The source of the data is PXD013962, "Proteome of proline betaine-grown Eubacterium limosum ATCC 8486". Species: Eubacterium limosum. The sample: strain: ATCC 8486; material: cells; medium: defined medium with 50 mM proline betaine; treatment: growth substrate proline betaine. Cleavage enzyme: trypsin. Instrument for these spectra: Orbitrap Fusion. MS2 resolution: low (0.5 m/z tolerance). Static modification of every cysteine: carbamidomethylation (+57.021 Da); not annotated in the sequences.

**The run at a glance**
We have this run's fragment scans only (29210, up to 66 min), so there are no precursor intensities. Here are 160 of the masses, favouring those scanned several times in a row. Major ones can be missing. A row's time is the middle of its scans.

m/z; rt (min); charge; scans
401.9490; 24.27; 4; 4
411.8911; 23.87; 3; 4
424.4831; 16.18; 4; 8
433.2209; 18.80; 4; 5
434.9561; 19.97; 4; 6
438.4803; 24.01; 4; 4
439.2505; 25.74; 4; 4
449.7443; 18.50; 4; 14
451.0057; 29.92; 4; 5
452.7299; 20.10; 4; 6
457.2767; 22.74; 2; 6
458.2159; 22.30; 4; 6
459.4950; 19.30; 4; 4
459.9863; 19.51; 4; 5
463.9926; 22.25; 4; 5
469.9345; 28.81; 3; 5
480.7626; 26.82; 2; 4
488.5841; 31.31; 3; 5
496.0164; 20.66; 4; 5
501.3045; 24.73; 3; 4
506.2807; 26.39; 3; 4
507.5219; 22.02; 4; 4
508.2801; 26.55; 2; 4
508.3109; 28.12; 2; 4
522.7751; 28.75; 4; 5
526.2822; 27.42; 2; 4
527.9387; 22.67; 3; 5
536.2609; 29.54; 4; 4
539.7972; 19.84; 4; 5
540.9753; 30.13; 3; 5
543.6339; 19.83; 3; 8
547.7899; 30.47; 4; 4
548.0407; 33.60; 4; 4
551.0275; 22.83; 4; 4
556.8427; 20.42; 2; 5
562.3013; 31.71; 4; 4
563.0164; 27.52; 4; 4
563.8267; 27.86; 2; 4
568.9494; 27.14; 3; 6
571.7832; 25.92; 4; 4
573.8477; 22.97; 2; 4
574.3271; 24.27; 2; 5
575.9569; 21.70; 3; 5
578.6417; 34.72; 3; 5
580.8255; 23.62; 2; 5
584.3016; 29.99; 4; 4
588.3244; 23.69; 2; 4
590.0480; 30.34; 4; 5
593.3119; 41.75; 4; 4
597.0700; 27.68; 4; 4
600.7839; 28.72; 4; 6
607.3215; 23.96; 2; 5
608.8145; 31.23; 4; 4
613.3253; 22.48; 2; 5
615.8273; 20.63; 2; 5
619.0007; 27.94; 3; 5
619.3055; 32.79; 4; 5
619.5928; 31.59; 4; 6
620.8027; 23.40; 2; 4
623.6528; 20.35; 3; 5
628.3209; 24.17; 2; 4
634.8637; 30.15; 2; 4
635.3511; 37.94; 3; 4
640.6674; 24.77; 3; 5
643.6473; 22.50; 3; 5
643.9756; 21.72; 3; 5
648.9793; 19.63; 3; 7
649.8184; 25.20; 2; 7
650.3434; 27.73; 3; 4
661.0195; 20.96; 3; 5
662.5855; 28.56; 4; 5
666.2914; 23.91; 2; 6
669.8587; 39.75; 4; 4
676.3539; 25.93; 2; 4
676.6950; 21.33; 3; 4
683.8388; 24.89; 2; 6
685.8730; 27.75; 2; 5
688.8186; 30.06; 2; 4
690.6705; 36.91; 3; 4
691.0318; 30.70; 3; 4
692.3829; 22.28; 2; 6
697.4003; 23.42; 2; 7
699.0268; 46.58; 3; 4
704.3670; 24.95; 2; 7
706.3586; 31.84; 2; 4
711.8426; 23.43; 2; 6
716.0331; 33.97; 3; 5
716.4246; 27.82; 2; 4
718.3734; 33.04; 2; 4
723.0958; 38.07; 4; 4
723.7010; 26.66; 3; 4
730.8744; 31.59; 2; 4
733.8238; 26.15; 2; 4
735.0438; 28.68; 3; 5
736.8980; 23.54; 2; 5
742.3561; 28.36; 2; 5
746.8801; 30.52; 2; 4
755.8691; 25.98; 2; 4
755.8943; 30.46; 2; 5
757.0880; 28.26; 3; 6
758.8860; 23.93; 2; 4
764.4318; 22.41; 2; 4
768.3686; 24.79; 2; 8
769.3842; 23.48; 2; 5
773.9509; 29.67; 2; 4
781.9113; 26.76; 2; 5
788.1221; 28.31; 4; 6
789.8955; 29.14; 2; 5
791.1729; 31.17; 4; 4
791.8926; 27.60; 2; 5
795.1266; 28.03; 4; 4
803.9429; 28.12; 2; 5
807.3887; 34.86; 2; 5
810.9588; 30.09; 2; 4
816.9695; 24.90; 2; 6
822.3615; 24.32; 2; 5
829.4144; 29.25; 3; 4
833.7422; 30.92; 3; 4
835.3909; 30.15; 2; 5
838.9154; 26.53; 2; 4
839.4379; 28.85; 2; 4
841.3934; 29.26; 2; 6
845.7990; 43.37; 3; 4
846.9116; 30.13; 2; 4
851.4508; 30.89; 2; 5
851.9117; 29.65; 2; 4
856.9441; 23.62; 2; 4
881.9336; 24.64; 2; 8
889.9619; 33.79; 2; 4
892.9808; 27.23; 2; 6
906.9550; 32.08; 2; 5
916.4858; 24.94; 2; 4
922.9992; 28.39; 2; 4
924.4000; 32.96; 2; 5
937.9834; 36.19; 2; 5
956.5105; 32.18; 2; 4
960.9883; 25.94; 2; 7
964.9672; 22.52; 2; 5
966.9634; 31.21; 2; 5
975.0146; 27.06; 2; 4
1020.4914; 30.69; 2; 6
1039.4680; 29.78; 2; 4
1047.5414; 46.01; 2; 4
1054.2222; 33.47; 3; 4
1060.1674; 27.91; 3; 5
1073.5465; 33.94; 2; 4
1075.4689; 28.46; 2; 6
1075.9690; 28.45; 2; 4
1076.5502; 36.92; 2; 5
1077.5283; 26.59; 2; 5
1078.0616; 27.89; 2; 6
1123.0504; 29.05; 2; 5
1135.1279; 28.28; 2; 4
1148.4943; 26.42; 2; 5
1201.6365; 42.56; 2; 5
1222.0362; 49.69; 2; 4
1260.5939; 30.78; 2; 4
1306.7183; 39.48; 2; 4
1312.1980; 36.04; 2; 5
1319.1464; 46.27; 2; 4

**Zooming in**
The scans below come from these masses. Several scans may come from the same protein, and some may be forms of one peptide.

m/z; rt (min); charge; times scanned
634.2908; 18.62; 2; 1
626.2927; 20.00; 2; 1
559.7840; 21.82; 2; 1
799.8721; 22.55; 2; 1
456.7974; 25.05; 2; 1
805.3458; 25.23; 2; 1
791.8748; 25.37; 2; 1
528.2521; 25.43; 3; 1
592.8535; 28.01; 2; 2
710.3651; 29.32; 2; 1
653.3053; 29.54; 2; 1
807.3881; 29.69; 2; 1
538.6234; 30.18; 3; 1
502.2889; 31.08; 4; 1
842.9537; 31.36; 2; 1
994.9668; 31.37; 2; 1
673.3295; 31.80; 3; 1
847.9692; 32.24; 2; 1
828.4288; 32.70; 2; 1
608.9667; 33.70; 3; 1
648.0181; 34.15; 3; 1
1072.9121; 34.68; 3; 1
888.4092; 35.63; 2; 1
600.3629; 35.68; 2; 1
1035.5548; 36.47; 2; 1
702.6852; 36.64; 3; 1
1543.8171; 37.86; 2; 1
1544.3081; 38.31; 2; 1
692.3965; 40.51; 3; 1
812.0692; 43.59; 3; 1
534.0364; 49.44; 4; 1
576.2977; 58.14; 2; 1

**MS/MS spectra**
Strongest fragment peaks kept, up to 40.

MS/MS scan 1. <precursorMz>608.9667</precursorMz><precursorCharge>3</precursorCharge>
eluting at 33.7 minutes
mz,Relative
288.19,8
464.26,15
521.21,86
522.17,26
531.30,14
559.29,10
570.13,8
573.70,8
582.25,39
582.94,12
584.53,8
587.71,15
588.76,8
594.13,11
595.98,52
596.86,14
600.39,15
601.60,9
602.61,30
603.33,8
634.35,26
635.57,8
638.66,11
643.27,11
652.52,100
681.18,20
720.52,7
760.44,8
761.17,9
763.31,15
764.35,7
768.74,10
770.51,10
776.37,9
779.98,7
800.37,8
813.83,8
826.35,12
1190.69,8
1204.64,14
Ions assigned: 464.26 = y3+ | 521.21 = y4+ | 634.35 = y5+ | 763.31 = y6+ | 531.30 = b9++ | 1190.69 = b10+ | 595.98 = b10++ | 652.52 = b11++ | 681.18 = b12++ | 761.17 = b13++ | 559.29 = a5+ | 602.61 = precursor-H2O+++ | 522.17 = y4+ M+1 | 764.35 = y6+ M+1
Candidate peptides:
* TKEDLVDFLELGCER as its M+1 isotope: near certain, 99%
From: Deoxyribose-phosphate aldolase (deoC_2, A0A6N3DV04)

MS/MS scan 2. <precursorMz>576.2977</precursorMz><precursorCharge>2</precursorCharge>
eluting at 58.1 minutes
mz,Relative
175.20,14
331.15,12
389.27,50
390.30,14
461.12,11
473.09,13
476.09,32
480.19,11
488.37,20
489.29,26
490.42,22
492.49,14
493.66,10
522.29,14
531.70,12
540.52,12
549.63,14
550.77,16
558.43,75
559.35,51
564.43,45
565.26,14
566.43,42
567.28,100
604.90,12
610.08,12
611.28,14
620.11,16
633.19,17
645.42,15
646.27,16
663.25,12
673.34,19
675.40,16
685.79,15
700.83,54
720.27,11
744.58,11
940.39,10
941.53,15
Ions assigned: no ion series assigned
Candidate peptides: unassigned

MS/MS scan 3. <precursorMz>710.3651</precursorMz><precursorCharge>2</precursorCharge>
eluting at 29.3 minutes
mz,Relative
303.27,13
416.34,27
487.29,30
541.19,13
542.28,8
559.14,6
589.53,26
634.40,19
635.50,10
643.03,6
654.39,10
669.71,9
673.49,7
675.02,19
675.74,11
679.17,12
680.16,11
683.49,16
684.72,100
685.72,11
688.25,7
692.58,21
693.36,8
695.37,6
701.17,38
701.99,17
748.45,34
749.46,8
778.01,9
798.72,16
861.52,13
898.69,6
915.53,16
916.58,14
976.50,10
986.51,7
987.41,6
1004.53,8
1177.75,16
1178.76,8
Ions assigned: 303.27 = y2+ | 416.34 = y3+ | 487.29 = y4+ | 634.40 = y5+ | 748.45 = y6+ | 861.52 = y7+ | 976.50 = y8+ | 1177.75 = y10+ | 589.53 = y10++ | 559.14 = b5+ | 1004.53 = b9+ | 541.19 = b5-H2O+ | 654.39 = b6-H2O+ | 915.53 = b8-H2O+ | 986.51 = b9-H2O+ | 701.17 = precursor-H2O++ | 635.50 = y5+ M+1 | 749.46 = y6+ M+1 | 1178.76 = y10+ M+1
Candidate peptides:
* EISNDLNFALQR: near certain, 99%
From: Cobalamin-binding protein (B2M23_02130, A0AAC9W139)

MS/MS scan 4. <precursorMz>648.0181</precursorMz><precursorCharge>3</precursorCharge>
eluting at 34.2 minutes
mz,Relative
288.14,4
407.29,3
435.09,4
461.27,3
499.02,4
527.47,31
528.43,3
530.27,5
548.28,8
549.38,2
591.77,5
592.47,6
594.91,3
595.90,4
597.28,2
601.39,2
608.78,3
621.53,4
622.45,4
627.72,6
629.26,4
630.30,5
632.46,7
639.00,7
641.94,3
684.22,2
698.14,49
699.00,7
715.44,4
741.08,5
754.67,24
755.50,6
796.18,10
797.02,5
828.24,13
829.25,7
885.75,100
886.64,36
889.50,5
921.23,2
Ions assigned: 601.39 = y5+ | 715.44 = y7+ | 499.02 = y10++ | 527.47 = y11++ | 698.14 = y14++ | 754.67 = y15++ | 828.24 = y16++ | 885.75 = y17++ | 921.23 = y18++ | 288.14 = b3+ | 435.09 = b4+ | 548.28 = b5+ | 889.50 = b8+ | 796.18 = b16++ | 530.27 = b5-H2O+ | 549.38 = b5+ M+1
Candidate peptides:
* TADFIVIEGPLAGGHLGFK: near certain, 99%
From: Probable nitronate monooxygenase (PTZ04_01720, A0ABT5ULS8)

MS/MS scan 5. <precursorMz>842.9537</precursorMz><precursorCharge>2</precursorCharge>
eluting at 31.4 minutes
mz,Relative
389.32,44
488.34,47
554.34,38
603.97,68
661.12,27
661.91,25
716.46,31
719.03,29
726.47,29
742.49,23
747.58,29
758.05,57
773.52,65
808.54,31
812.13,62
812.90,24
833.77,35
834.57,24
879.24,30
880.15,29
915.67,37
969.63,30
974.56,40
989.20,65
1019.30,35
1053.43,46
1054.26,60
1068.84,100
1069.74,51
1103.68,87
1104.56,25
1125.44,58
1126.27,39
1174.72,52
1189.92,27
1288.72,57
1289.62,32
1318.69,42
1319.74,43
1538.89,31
Ions assigned: 488.34 = y4+ | 716.46 = y6+ | 974.56 = y8+ | 1103.68 = y9+ | 1174.72 = y10+ | 1288.72 = y11+ | 758.05 = y13++ | 969.63 = b9+ | 1538.89 = b14+ | 833.77 = precursor-H2O++ | 1104.56 = y9+ M+1 | 1289.62 = y11+ M+1
Candidate peptides:
* AVLLNAEEEDIEIVK: near certain, 99%
From: Probable nitronate monooxygenase (PTZ04_01720, A0ABT5ULS8)

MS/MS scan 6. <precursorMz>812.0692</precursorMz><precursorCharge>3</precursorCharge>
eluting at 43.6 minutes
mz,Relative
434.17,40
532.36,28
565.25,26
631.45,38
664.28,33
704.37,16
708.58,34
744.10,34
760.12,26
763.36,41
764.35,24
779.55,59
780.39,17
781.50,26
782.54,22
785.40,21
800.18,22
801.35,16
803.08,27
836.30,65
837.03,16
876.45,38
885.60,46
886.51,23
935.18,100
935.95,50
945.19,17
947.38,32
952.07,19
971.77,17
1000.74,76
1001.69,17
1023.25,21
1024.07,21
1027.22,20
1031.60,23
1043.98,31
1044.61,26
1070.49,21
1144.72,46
Ions assigned: no ion series assigned
Candidate peptides: no peptide assigned

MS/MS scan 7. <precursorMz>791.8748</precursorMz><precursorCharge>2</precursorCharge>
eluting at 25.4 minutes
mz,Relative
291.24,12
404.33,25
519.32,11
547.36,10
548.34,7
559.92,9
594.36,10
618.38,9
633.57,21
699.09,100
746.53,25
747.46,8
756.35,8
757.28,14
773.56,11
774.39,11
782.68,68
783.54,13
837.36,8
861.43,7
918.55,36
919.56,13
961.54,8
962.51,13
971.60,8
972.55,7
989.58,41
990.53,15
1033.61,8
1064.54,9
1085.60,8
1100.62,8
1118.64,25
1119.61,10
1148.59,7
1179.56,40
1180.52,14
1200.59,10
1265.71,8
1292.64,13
Ions assigned: 291.24 = y3+ | 404.33 = y4+ | 519.32 = y5+ | 618.38 = y6+ | 746.53 = y7+ | 861.43 = y8+ | 918.55 = y9+ | 989.58 = y10+ | 1118.64 = y11+ | 559.92 = y11++ | 1265.71 = y12+ | 633.57 = y12++ | 699.09 = y13++ | 756.35 = y14++ | 594.36 = b5+ | 837.36 = b8+ | 1064.54 = b10+ | 1179.56 = b11+ | 1292.64 = b12+ | 971.60 = y10-H2O+ | 1100.62 = y11-H2O+ | 782.68 = precursor-H2O++ | 747.46 = y7+ M+1 | 919.56 = y9+ M+1 | 990.53 = y10+ M+1 | 1119.61 = y11+ M+1 | 1180.52 = b11+ M+1
Candidate peptides:
* ADMFEAGDKVDISGK: near certain, 99%
From: Large ribosomal subunit protein uL3 (rplC, A0AAC9QT12)

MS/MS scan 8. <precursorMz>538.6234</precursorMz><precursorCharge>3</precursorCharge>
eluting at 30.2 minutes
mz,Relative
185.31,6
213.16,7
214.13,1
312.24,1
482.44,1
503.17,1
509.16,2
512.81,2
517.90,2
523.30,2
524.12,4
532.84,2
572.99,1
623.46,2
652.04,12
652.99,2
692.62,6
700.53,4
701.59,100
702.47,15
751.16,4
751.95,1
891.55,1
Ions assigned: 523.30 = y9++ | 652.04 = y12++ | 701.59 = y13++ | 751.16 = y14++ | 213.16 = b2+ | 692.62 = y13-H2O++
Candidate peptides:
* IVVGTVFDDIHDVGK: very likely, 90%
From: Cobalamin-binding protein (B2M23_02130, A0AAC9W139)

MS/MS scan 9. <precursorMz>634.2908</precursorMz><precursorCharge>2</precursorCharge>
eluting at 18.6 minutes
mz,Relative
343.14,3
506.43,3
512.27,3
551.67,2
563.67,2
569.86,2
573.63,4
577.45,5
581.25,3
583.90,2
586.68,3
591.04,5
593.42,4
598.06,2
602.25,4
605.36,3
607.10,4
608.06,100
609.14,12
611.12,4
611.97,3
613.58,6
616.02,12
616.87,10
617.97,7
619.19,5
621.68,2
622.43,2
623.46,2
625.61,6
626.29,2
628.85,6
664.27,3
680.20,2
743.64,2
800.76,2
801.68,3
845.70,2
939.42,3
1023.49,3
Ions assigned: 343.14 = y3+ | 506.43 = y4+ | 577.45 = y5+ | 664.27 = y6+ | 939.42 = y9+
Candidate peptides:
* SPGSM(ox)GASAYPAR: very likely, 90%
From: Large ribosomal subunit protein uL3 (rplC, A0AAC9QT12)

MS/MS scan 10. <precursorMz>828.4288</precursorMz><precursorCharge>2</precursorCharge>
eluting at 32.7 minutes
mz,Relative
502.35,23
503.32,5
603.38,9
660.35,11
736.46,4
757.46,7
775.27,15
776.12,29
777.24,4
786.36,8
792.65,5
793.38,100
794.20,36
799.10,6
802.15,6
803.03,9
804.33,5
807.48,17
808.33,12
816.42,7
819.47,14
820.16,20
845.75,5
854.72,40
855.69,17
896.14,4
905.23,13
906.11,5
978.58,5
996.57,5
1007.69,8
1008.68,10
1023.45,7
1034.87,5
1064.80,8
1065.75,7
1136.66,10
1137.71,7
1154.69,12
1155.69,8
Ions assigned: 502.35 = y4+ | 603.38 = y5+ | 660.35 = y6+ | 807.48 = y7+ | 1007.69 = y9+ | 736.46 = b7+ | 996.57 = b9+ | 1154.69 = b11+ | 978.58 = b9-H2O+ | 1136.66 = b11-H2O+ | 819.47 = precursor-H2O++ | 503.32 = y4+ M+1 | 1137.71 = b11-H2O+ M+1 | 1155.69 = b11+ M+1
Candidate peptides:
* TATIYVSIFGTPEEK: very likely, 90%
From: Ribosome-binding factor A (rbfA, A0AAC9QXN1)

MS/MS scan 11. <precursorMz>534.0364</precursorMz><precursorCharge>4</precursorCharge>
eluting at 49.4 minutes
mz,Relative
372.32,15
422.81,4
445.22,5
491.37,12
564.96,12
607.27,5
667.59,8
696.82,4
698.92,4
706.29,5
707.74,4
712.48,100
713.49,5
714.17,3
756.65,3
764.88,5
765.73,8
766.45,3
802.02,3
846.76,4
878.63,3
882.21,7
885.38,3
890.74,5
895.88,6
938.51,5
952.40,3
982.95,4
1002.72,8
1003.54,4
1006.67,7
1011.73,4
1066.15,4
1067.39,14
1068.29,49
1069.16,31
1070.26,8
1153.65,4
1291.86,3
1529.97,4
Ions assigned: no ion series assigned
Candidate peptides: no peptide assigned

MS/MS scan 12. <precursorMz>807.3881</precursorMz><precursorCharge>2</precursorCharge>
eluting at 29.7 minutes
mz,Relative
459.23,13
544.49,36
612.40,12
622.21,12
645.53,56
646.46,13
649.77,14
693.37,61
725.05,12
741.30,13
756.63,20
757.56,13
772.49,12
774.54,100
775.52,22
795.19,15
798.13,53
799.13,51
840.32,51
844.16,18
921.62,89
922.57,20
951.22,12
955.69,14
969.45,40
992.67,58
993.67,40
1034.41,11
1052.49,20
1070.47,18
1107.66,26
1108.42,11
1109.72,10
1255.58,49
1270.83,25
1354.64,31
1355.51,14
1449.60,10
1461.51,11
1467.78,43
Ions assigned: 544.49 = y5+ | 645.53 = y6+ | 774.54 = y7+ | 921.62 = y8+ | 992.67 = y9+ | 1107.66 = y10+ | 1270.83 = y11+ | 622.21 = b5+ | 693.37 = b6+ | 840.32 = b7+ | 969.45 = b8+ | 1070.47 = b9+ | 1255.58 = b11+ | 1354.64 = b12+ | 1467.78 = b13+ | 1052.49 = b9-H2O+ | 798.13 = precursor-H2O++ | 646.46 = y6+ M+1 | 775.52 = y7+ M+1 | 922.57 = y8+ M+1 | 993.67 = y9+ M+1 | 1355.51 = b12+ M+1
Candidate peptides:
* LDDYDAFETGQVIK: near certain, 99%
From: Large ribosomal subunit protein uL3 (rplC, A0AAC9QT12)

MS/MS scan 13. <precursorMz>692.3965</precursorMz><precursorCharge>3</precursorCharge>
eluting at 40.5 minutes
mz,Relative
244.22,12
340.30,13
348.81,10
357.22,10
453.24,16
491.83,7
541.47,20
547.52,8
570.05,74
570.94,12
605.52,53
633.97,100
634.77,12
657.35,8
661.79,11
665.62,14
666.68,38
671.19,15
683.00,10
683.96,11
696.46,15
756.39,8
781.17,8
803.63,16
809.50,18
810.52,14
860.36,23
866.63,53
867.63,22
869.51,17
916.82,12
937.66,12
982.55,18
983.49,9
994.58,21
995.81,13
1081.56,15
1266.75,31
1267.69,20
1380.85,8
Ions assigned: 244.22 = y2+ | 357.22 = y3+ | 696.46 = y6+ | 348.81 = y6++ | 809.50 = y7+ | 866.63 = y8+ | 937.66 = y9+ | 994.58 = y10+ | 547.52 = y11++ | 756.39 = b9+ | 869.51 = b10+ | 982.55 = b11+ | 491.83 = b11++ | 1081.56 = b12+ | 541.47 = b12++ | 570.05 = b13++ | 605.52 = b14++ | 1266.75 = b15+ | 633.97 = b15++ | 860.36 = b19++ | 916.82 = b20++ | 340.30 = y3-NH3+ | 453.24 = b6-H2O+ | 657.35 = a8+ | 867.63 = y8+ M+1 | 983.49 = b11+ M+1 | 1267.69 = b15+ M+1
Candidate peptides:
* AAADAAVDAIIVGAGLPLELPK: near certain, 99%
From: Probable nitronate monooxygenase (PTZ04_01720, A0ABT5ULS8)

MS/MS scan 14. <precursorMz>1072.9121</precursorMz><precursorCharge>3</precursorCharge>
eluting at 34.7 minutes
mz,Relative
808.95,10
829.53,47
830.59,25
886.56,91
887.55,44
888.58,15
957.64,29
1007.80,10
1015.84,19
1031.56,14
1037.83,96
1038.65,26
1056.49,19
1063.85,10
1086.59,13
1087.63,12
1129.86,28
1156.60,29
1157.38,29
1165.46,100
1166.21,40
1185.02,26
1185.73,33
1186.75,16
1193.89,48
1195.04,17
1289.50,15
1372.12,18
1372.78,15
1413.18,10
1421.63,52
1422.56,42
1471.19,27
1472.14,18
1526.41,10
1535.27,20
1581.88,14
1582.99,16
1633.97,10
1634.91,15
Ions assigned: 829.53 = y7+ | 886.56 = y8+ | 957.64 = y9+ | 1086.59 = y10+ | 1185.73 = y11+ | 1581.88 = y15+ | 1634.91 = b15+ | 1165.46 = b22++ | 1372.12 = b26++ | 1421.63 = b27++ | 1471.19 = b28++ | 808.95 = b15-H2O++ | 1526.41 = b29-H2O++ | 1535.27 = b29++ or y29-H2O++ | 830.59 = y7+ M+1 | 887.55 = y8+ M+1 | 1186.75 = y11+ M+1 | 1582.99 = y15+ M+1
Candidate peptides:
* KIGMTQIFTEN(deam)GTVIPVTVVEAGPCVVVQK as its M+1 isotope: likely, 80%
From: Large ribosomal subunit protein uL3 (rplC, A0AAC9QT12), if the peptide is right

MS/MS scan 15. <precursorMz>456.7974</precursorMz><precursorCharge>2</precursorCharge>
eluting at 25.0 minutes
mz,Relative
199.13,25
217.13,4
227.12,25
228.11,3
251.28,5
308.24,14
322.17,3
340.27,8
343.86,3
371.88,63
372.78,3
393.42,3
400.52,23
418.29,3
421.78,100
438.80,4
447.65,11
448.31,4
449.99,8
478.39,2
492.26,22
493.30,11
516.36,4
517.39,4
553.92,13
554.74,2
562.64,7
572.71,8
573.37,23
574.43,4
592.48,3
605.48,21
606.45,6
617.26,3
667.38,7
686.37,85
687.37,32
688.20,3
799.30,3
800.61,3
Ions assigned: 516.36 = y6+ | 573.37 = y7+ | 686.37 = y8+ | 343.86 = y8++ | 400.52 = y9++ | 227.12 = b2+ | 340.27 = b3+ | 322.17 = b3-H2O+ | 199.13 = a2+ | 447.65 = precursor-H2O++ | 574.43 = y7+ M+1 | 687.37 = y8+ M+1
Candidate peptides:
* IILGGAIAGK: very likely, 90%
From: Cobalamin-binding protein (B2M23_02130, A0AAC9W139)

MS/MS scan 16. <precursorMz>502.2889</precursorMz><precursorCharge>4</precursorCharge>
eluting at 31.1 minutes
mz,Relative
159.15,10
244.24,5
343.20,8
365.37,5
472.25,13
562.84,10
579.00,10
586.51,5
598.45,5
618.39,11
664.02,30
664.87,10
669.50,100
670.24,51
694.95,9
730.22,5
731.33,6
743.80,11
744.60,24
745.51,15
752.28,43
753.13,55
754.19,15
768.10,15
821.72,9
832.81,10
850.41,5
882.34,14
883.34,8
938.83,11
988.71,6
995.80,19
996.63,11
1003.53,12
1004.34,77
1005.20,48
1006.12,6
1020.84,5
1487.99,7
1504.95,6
Ions assigned: no ion series assigned
Candidate peptides: unknown

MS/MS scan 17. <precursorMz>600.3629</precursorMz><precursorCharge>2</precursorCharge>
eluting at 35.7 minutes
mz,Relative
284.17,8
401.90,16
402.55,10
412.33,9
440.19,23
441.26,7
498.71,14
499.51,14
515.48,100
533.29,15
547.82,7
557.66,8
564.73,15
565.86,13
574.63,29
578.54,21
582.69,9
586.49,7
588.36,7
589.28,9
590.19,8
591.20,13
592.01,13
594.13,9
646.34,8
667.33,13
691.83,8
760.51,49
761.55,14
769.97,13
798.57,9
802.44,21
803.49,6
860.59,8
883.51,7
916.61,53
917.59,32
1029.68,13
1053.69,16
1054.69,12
Ions assigned: 402.55 = y4+ | 533.29 = y5+ | 646.34 = y6+ | 760.51 = y7+ | 916.61 = y9+ | 1029.68 = y10+ | 284.17 = b3+ | 440.19 = b5+ | 667.33 = b7+ | 798.57 = b8+ | 1053.69 = b11+ | 412.33 = a5+ | 515.48 = y10++ or y5-H2O+ | 441.26 = b5+ M+1 | 761.55 = y7+ M+1 | 917.59 = y9+ M+1 | 1054.69 = b11+ M+1
Candidate peptides:
* GLLGVNIMAALK: near certain, 99%
From: Probable nitronate monooxygenase (PTZ04_01720, A0ABT5ULS8)

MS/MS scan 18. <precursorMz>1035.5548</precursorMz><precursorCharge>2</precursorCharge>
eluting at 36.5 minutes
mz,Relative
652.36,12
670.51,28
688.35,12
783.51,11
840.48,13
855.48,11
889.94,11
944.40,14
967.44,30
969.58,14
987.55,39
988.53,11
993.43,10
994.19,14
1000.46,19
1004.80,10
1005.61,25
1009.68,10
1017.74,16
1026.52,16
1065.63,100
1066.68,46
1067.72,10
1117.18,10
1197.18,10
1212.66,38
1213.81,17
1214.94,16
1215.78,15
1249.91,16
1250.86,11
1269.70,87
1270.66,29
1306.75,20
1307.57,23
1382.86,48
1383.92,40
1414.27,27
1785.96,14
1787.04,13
Ions assigned: 855.48 = y8+ | 1065.63 = y10+ | 1212.66 = y11+ | 1269.70 = y12+ | 1382.86 = y13+ | 688.35 = b6+ | 1005.61 = b9+ | 1215.78 = b11+ | 670.51 = b6-H2O+ | 783.51 = b7-H2O+ | 840.48 = b8-H2O+ | 987.55 = b9-H2O+ | 1026.52 = precursor-H2O++ | 988.53 = b9-H2O+ M+1 | 1066.68 = y10+ M+1 | 1213.81 = y11+ M+1 | 1270.66 = y12+ M+1 | 1383.92 = y13+ M+1
Candidate peptides:
* LTICTVIGFPLGYNTTATK: very likely, 90%
From: Deoxyribose-phosphate aldolase (deoC_2, A0A6N3DV04)

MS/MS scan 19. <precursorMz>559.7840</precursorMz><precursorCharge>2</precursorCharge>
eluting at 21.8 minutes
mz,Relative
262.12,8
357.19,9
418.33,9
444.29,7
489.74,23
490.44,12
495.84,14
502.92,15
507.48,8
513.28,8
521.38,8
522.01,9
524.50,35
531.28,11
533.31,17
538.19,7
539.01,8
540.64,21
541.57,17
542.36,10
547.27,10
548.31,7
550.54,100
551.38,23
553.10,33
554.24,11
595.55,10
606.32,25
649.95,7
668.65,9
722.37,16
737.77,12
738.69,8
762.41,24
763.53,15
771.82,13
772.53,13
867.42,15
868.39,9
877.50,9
Ions assigned: 606.32 = y5+ | 762.41 = y7+ | 877.50 = y8+ | 357.19 = b4+ | 513.28 = b6+ | 772.53 = b8+ | 550.54 = precursor-H2O++
Candidate peptides:
* LGADGVQMATR: near certain, 99%
From: Probable nitronate monooxygenase (PTZ04_01720, A0ABT5ULS8)

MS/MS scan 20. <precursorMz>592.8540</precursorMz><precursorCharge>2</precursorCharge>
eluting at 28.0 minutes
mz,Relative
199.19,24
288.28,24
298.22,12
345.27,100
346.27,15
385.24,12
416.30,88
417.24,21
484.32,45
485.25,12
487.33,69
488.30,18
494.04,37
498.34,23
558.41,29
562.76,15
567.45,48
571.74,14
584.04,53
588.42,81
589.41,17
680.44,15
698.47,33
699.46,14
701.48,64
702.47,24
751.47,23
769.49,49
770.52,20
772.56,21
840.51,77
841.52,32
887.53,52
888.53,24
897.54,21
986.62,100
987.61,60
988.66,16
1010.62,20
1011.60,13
Ions assigned: 288.28 = y2+ | 345.27 = y3+ | 416.30 = y4+ | 487.33 = y5+ | 588.42 = y6+ | 701.48 = y7+ | 772.56 = y8+ | 887.53 = y9+ | 986.62 = y10+ | 494.04 = y10++ | 199.19 = b2+ | 298.22 = b3+ | 484.32 = b5+ | 698.47 = b7+ | 769.49 = b8+ | 840.51 = b9+ | 897.54 = b10+ | 1010.62 = b11+ | 680.44 = b7-H2O+ | 751.47 = b8-H2O+ | 385.24 = a4+ | 584.04 = precursor-H2O++ | 417.24 = y4+ M+1 | 485.25 = b5+ M+1 | 488.30 = y5+ M+1 | 589.41 = y6+ M+1 | 699.46 = b7+ M+1 | 702.47 = y7+ M+1 | 770.52 = b8+ M+1 | 841.52 = b9+ M+1 | 888.53 = y9+ M+1 | 987.61 = y10+ M+1 | 1011.60 = b11+ M+1
Candidate peptides:
* VVVDAITAAGLR: near certain, 99%
From: Cobalamin-binding protein (B2M23_02130, A0AAC9W139)

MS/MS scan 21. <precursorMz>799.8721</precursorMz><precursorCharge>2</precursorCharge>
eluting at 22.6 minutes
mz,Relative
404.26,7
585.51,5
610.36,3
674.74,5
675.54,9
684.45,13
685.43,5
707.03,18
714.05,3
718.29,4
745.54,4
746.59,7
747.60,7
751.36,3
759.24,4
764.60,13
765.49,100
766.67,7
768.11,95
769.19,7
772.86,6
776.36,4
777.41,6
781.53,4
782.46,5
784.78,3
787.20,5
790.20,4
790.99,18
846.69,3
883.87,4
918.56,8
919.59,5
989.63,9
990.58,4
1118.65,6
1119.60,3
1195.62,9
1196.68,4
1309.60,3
Against scan 7, the neutral mass is about 15.99 Da heavier. Recurring here: that scan's y4+, y7+, y9+, y10+ and y11+. Shifted by that mass, divided by the ion's charge: that scan's b5+ to 610.36, b11+ to 1195.62, y13++ to 707.03, y14++ to 764.60.
Ions assigned: 404.26 = y4+ | 746.59 = y7+ | 918.56 = y9+ | 989.63 = y10+ | 1118.65 = y11+ | 707.03 = y13++ | 764.60 = y14++ | 610.36 = b5+ | 1195.62 = b11+ | 790.99 = precursor-H2O++ | 919.59 = y9+ M+1 | 990.58 = y10+ M+1 | 1119.60 = y11+ M+1 | 1196.68 = b11+ M+1
Candidate peptides:
* ADM(ox)FEAGDKVDISGK: near certain, 99%
From: Large ribosomal subunit protein uL3 (rplC, A0AAC9QT12)

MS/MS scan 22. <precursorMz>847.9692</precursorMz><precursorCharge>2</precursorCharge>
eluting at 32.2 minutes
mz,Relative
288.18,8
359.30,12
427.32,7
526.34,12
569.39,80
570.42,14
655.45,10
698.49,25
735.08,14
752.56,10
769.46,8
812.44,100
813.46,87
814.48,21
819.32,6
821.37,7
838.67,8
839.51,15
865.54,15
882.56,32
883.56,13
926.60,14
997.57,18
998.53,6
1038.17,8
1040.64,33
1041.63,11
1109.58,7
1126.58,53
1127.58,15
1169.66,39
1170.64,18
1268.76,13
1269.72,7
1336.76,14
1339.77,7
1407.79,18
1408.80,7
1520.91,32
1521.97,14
Ions assigned: 288.18 = y2+ | 359.30 = y3+ | 569.39 = y5+ | 698.49 = y6+ | 813.46 = y7+ | 926.60 = y8+ | 1040.64 = y9+ | 1169.66 = y10+ | 1268.76 = y11+ | 1339.77 = y12+ | 735.08 = y13++ | 427.32 = b4+ | 526.34 = b5+ | 655.45 = b6+ | 769.46 = b7+ | 882.56 = b8+ | 997.57 = b9+ | 1126.58 = b10+ | 1336.76 = b12+ | 1407.79 = b13+ | 1520.91 = b14+ | 865.54 = b8-NH3+ | 1109.58 = b10-NH3+ | 570.42 = y5+ M+1 | 814.48 = y7+ M+1 | 883.56 = b8+ M+1 | 998.53 = b9+ M+1 | 1041.63 = y9+ M+1 | 1127.58 = b10+ M+1 | 1170.64 = y10+ M+1 | 1269.72 = y11+ M+1 | 1408.80 = b13+ M+1 | 1521.97 = b14+ M+1
Candidate peptides:
* LIEAVENIDEPLAIR: near certain, 99%
From: Cobalamin-binding protein (B2M23_02130, A0AAC9W139)

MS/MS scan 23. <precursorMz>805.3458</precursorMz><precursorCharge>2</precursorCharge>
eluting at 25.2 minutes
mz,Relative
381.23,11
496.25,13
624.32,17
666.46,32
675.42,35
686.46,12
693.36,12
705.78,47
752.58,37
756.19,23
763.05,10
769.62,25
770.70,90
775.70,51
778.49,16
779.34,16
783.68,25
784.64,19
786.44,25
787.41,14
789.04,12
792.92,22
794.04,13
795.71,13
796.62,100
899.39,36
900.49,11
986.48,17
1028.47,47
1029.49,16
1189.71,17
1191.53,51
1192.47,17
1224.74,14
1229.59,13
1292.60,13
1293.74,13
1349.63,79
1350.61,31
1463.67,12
Ions assigned: 381.23 = y3+ | 496.25 = y4+ | 624.32 = y6+ | 899.39 = y8+ | 1028.47 = y9+ | 1191.53 = y10+ | 1292.60 = y11+ | 1349.63 = y12+ | 675.42 = y12++ | 986.48 = b8+ | 1229.59 = b11+ | 1463.67 = b13+ | 666.46 = y12-H2O++ | 693.36 = b6-H2O+ | 796.62 = precursor-H2O++ | 900.49 = y8+ M+1 | 1029.49 = y9+ M+1 | 1192.47 = y10+ M+1 | 1293.74 = y11+ M+1 | 1350.61 = y12+ M+1
Candidate peptides:
* FIGTYECDGADAYK: near certain, 99%
From: Probable nitronate monooxygenase (PTZ04_01720, A0ABT5ULS8)

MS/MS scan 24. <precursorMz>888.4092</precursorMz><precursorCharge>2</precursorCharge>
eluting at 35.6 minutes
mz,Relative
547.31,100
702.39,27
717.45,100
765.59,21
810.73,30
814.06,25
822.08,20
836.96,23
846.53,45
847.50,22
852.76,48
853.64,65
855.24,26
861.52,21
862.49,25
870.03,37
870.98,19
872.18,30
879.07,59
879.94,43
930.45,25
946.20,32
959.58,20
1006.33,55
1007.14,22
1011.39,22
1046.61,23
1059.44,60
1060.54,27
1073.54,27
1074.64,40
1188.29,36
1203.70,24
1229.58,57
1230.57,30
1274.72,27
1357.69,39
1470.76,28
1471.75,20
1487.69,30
Ions assigned: no ion series assigned
Candidate peptides: unidentified

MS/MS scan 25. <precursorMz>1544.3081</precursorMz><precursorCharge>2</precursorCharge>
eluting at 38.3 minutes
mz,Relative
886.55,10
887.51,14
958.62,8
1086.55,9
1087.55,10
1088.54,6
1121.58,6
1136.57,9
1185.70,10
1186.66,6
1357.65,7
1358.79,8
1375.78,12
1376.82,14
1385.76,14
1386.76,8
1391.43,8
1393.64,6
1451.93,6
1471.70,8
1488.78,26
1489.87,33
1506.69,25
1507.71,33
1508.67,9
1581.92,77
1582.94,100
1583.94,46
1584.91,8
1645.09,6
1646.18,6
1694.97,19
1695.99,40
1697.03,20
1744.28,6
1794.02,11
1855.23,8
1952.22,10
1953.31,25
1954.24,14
Ions assigned: 886.55 = y8+ | 1086.55 = y10+ | 1185.70 = y11+ | 1385.76 = y13+ | 1581.92 = y15+ | 1694.97 = y16+ | 1794.02 = y17+ | 1952.22 = y19+ | 1136.57 = b10+ | 1393.64 = b13+ | 1506.69 = b14+ | 1375.78 = b13-H2O+ | 1376.82 = b13-NH3+ | 1488.78 = b14-H2O+ | 1186.66 = y11+ M+1 | 1386.76 = y13+ M+1
Candidate peptides:
* IGMTQIFTEN(deam)GTVIPVTVVEAGPCVVVQK: likely, 75%
From: Large ribosomal subunit protein uL3 (rplC, A0AAC9QT12), if the peptide is right

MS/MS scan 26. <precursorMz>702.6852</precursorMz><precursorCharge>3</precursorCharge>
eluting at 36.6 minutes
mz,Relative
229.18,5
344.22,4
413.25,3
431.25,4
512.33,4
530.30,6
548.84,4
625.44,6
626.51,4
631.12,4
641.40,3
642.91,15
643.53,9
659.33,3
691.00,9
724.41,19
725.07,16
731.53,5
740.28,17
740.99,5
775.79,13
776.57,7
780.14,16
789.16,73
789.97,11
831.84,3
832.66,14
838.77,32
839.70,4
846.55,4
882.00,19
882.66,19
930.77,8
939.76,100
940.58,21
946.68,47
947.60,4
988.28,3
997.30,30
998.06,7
Ions assigned: 731.53 = y7+ | 846.55 = y8+ | 548.84 = y10++ | 642.91 = y12++ | 724.41 = y13++ | 789.16 = y14++ | 838.77 = y15++ | 882.00 = y16++ | 939.76 = y17++ | 997.30 = y18++ | 229.18 = b2+ | 344.22 = b3+ | 431.25 = b4+ | 530.30 = b5+ | 659.33 = b6+ | 413.25 = b4-H2O+ | 512.33 = b5-H2O+ | 641.40 = b6-H2O+
Candidate peptides:
* LDDSVEYGMHIDSILASLK: near certain, 99%
From: Ribosome-binding factor A (rbfA, A0AAC9QXN1)

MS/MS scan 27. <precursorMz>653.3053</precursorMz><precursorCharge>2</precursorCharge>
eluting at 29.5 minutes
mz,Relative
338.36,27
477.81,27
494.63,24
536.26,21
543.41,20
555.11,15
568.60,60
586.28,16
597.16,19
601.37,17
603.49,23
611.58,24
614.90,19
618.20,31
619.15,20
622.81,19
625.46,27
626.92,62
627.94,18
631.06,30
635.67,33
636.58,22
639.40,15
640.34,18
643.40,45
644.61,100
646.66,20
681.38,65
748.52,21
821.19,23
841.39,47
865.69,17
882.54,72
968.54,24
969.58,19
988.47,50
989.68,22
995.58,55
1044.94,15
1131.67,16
Ions assigned: 338.36 = y2+ | 681.38 = y6+ | 841.39 = y7+ | 988.47 = y8+ | 568.60 = y9++ | 968.54 = b9+ | 1131.67 = b10+ | 644.61 = precursor-H2O++ | 969.58 = b9+ M+1
Candidate peptides:
* GLFFCGTNAYR: near certain, 99%
From: Probable nitronate monooxygenase (PTZ04_01720, A0ABT5ULS8)

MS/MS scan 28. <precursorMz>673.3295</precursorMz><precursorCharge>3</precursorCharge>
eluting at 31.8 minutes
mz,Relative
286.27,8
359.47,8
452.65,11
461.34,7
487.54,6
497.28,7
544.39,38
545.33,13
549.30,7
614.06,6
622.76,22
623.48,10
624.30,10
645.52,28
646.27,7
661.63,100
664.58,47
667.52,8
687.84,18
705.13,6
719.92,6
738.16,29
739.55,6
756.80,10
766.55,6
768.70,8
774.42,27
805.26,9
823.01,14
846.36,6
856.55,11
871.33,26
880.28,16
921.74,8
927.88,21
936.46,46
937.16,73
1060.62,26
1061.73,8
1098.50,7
Relative to scan 12, the neutral mass is about 404.21 Da heavier. The peaks in common include that scan's y5+, y6+, y7+ and y8+.
Ions assigned: 359.47 = y3+ | 487.54 = y4+ | 544.39 = y5+ | 645.52 = y6+ | 774.42 = y7+ | 921.74 = y8+ | 461.34 = y8++ | 549.30 = b9++ | 622.76 = b10++ | 738.16 = b12++ | 766.55 = b13++ | 880.28 = b15++ | 936.46 = b16++ | 614.06 = b10-H2O++ | 667.52 = precursor-H2O+++ | 545.33 = y5+ M+1
Candidate peptides:
* EFKLDDYDAFETGQVIK: near certain, 99%
From: Large ribosomal subunit protein uL3 (rplC, A0AAC9QT12)

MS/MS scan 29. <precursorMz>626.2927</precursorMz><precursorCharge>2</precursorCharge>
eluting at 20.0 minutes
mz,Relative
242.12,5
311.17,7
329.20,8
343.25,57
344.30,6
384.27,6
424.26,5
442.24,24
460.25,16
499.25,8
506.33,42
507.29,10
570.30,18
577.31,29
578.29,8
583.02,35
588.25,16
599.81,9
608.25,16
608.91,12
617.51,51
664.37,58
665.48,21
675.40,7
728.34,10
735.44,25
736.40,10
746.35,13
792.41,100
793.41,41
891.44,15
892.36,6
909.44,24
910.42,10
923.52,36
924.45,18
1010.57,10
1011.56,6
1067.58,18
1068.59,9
Relative to scan 9, this peptide measures about 16.00 Da lighter. Shared peaks include that scan's y3+, y4+, y5+ and y6+. Moved by the same mass: that scan's y9+ to 923.52.
Ions assigned: 343.25 = y3+ | 506.33 = y4+ | 577.31 = y5+ | 664.37 = y6+ | 735.44 = y7+ | 792.41 = y8+ | 923.52 = y9+ | 1010.57 = y10+ | 1067.58 = y11+ | 583.02 = y12++ | 242.12 = b3+ | 329.20 = b4+ | 460.25 = b5+ | 588.25 = b7+ | 675.40 = b8+ | 746.35 = b9+ | 909.44 = b10+ | 311.17 = b4-H2O+ | 442.24 = b5-H2O+ | 499.25 = b6-H2O+ | 570.30 = b7-H2O+ | 728.34 = b9-H2O+ | 891.44 = b10-H2O+ | 617.51 = precursor-H2O++ | 507.29 = y4+ M+1 | 578.29 = y5+ M+1 | 665.48 = y6+ M+1 | 736.40 = y7+ M+1 | 793.41 = y8+ M+1 | 892.36 = b10-H2O+ M+1 | 910.42 = b10+ M+1 | 924.45 = y9+ M+1 | 1011.56 = y10+ M+1 | 1068.59 = y11+ M+1
Candidate peptides:
* SPGSMGASAYPAR: near certain, 99%
From: Large ribosomal subunit protein uL3 (rplC, A0AAC9QT12)

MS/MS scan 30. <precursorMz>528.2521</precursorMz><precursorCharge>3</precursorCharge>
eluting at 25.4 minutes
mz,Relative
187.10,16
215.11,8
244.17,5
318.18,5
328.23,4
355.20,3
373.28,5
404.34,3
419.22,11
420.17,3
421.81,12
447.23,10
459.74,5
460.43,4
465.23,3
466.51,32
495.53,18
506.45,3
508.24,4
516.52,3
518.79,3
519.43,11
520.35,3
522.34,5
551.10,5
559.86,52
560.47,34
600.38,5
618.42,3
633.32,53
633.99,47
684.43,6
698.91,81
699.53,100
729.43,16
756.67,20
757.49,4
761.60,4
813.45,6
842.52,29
Same neutral mass as scan 7, in a different charge state and at about the same time. Recurring here: scan 7's y4+, y5+, y6+, y11++, y12++, y13++ and y14++.
Ions assigned: 404.34 = y4+ | 519.43 = y5+ | 618.42 = y6+ | 459.74 = y9++ | 495.53 = y10++ | 559.86 = y11++ | 633.32 = y12++ | 698.91 = y13++ | 466.51 = y13+++ | 756.67 = y14++ | 187.10 = b2+ | 318.18 = b3+ | 465.23 = b4+ | 419.22 = b8++ | 600.38 = y6-H2O+ | 729.43 = y7-NH3+ | 447.23 = b4-H2O+ | 520.35 = y5+ M+1
Candidate peptides:
* ADMFEAGDKVDISGK: near certain, 99%
From: Large ribosomal subunit protein uL3 (rplC, A0AAC9QT12)

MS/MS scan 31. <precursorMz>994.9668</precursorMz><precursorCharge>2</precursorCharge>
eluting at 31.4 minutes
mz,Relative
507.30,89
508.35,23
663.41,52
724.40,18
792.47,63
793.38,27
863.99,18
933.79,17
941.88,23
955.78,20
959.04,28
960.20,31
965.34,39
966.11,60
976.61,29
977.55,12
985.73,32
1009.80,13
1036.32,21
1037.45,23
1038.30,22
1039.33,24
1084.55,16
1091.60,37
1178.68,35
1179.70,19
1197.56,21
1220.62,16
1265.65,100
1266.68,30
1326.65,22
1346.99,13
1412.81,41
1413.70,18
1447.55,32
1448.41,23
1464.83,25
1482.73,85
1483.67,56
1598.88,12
Ions assigned: 507.30 = y4+ | 663.41 = y6+ | 792.47 = y7+ | 976.61 = y9+ | 1091.60 = y10+ | 1178.68 = y11+ | 1265.65 = y12+ | 1412.81 = y13+ | 1598.88 = y15+ | 863.99 = y17++ | 724.40 = b7+ | 1084.55 = b11+ | 1197.56 = b12+ | 1326.65 = b13+ | 1482.73 = b15+ | 985.73 = precursor-H2O++ | 508.35 = y4+ M+1 | 977.55 = y9+ M+1 | 1179.70 = y11+ M+1 | 1266.68 = y12+ M+1 | 1413.70 = y13+ M+1
Candidate peptides:
* YVGADAFSSDAIEGVSICK: near certain, 99%
From: Cobalamin-binding protein (B2M23_02130, A0AAC9W139)

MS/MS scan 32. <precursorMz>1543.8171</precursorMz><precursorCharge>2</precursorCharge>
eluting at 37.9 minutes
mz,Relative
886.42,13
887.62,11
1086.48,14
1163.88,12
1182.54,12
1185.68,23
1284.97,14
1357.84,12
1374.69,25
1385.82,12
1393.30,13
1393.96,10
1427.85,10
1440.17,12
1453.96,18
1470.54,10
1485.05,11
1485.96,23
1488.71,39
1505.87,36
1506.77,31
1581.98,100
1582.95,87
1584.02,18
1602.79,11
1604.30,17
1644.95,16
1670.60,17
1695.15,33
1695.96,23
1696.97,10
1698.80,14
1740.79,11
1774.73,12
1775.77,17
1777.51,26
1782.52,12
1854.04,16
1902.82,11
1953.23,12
Ions assigned: 886.42 = y8+ | 1086.48 = y10+ | 1185.68 = y11+ | 1284.97 = y12+ | 1385.82 = y13+ | 1485.05 = y14+ | 1581.98 = y15+ | 1695.15 = y16+ | 1393.30 = y26++ | 1505.87 = b14+ | 1602.79 = b15+ | 1374.69 = b13-H2O+ | 1506.77 = b14+ M+1 | 1582.95 = y15+ M+1 | 1695.96 = y16+ M+1
Candidate peptides:
* IGMTQIFTENGTVIPVTVVEAGPCVVVQK: very likely, 90%
From: Large ribosomal subunit protein uL3 (rplC, A0AAC9QT12)

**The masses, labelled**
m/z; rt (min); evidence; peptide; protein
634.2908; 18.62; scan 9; SPGSM(ox)GASAYPAR; rplC
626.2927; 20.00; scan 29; SPGSMGASAYPAR; rplC
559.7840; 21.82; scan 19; LGADGVQMATR; Probable nitronate monooxygenase (A0ABT5ULS8)
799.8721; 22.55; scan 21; ADM(ox)FEAGDKVDISGK; rplC
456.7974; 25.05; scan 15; IILGGAIAGK; Cobalamin-binding protein (A0AAC9W139)
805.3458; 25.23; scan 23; FIGTYECDGADAYK; Probable nitronate monooxygenase (A0ABT5ULS8)
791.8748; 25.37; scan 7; ADMFEAGDKVDISGK; rplC
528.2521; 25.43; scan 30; ADMFEAGDKVDISGK; rplC
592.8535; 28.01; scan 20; VVVDAITAAGLR; Cobalamin-binding protein (A0AAC9W139)
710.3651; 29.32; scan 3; EISNDLNFALQR; Cobalamin-binding protein (A0AAC9W139)
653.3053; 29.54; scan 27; GLFFCGTNAYR; Probable nitronate monooxygenase (A0ABT5ULS8)
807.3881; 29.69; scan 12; LDDYDAFETGQVIK; rplC
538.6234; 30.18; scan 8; IVVGTVFDDIHDVGK; Cobalamin-binding protein (A0AAC9W139)
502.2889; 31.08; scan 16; unknown; -
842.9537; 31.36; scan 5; AVLLNAEEEDIEIVK; Probable nitronate monooxygenase (A0ABT5ULS8)
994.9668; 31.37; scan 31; YVGADAFSSDAIEGVSICK; Cobalamin-binding protein (A0AAC9W139)
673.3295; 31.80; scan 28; EFKLDDYDAFETGQVIK; rplC
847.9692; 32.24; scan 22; LIEAVENIDEPLAIR; Cobalamin-binding protein (A0AAC9W139)
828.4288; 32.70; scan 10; TATIYVSIFGTPEEK; rbfA
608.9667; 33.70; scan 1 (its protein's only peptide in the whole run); TKEDLVDFLELGCER as its M+1 isotope; Deoxyribose-phosphate aldolase (A0A6N3DV04) (rests on one peptide)
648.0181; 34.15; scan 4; TADFIVIEGPLAGGHLGFK; Probable nitronate monooxygenase (A0ABT5ULS8)
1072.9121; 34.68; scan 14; KIGMTQIFTEN(deam)GTVIPVTVVEAGPCVVVQK as its M+1 isotope (uncertain); rplC, if the peptide is right
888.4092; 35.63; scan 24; unknown; -
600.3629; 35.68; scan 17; GLLGVNIMAALK; Probable nitronate monooxygenase (A0ABT5ULS8)
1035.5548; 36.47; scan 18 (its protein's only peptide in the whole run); LTICTVIGFPLGYNTTATK; Deoxyribose-phosphate aldolase (A0A6N3DV04) (rests on one peptide)
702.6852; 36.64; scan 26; LDDSVEYGMHIDSILASLK; rbfA
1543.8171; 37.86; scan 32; IGMTQIFTENGTVIPVTVVEAGPCVVVQK; rplC
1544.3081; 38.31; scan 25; IGMTQIFTEN(deam)GTVIPVTVVEAGPCVVVQK (uncertain); rplC, if the peptide is right
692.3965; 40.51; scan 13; AAADAAVDAIIVGAGLPLELPK; Probable nitronate monooxygenase (A0ABT5ULS8)
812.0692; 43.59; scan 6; unknown; -
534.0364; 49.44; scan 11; unknown; -
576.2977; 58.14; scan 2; unknown; -

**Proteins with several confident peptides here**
- Scans 1 and 18: 2 peptides of Deoxyribose-phosphate aldolase (deoC_2, A0A6N3DV04). These scans cover residues 57-75 and 189-203 of its 221 residues.
- Scans 3, 8, 15, 20, 22 and 31: 6 peptides of Cobalamin-binding protein (B2M23_02130, A0AAC9W139). These scans cover residues 5-19, 33-44, 89-103, 156-167, 172-181 and 186-204 of its 210 residues.
- Scans 4, 5, 13, 17, 19, 23 and 27: 7 peptides of Probable nitronate monooxygenase (PTZ04_01720, A0ABT5ULS8). These scans cover residues 82-93, 101-122, 155-173, 227-266 and 326-336 of its 361 residues.
- Scans 7, 9, 12, 21, 28, 29, 30 and 32: 5 peptides of Large ribosomal subunit protein uL3 (rplC, A0AAC9QT12). These scans cover residues 10-38, 82-113 and 142-154 of its 209 residues. Scans 14 and 25 may belong here too.
- Scans 10 and 26: 2 peptides of Ribosome-binding factor A (rbfA, A0AAC9QXN1). These scans cover residues 48-62 and 96-114 of its 130 residues.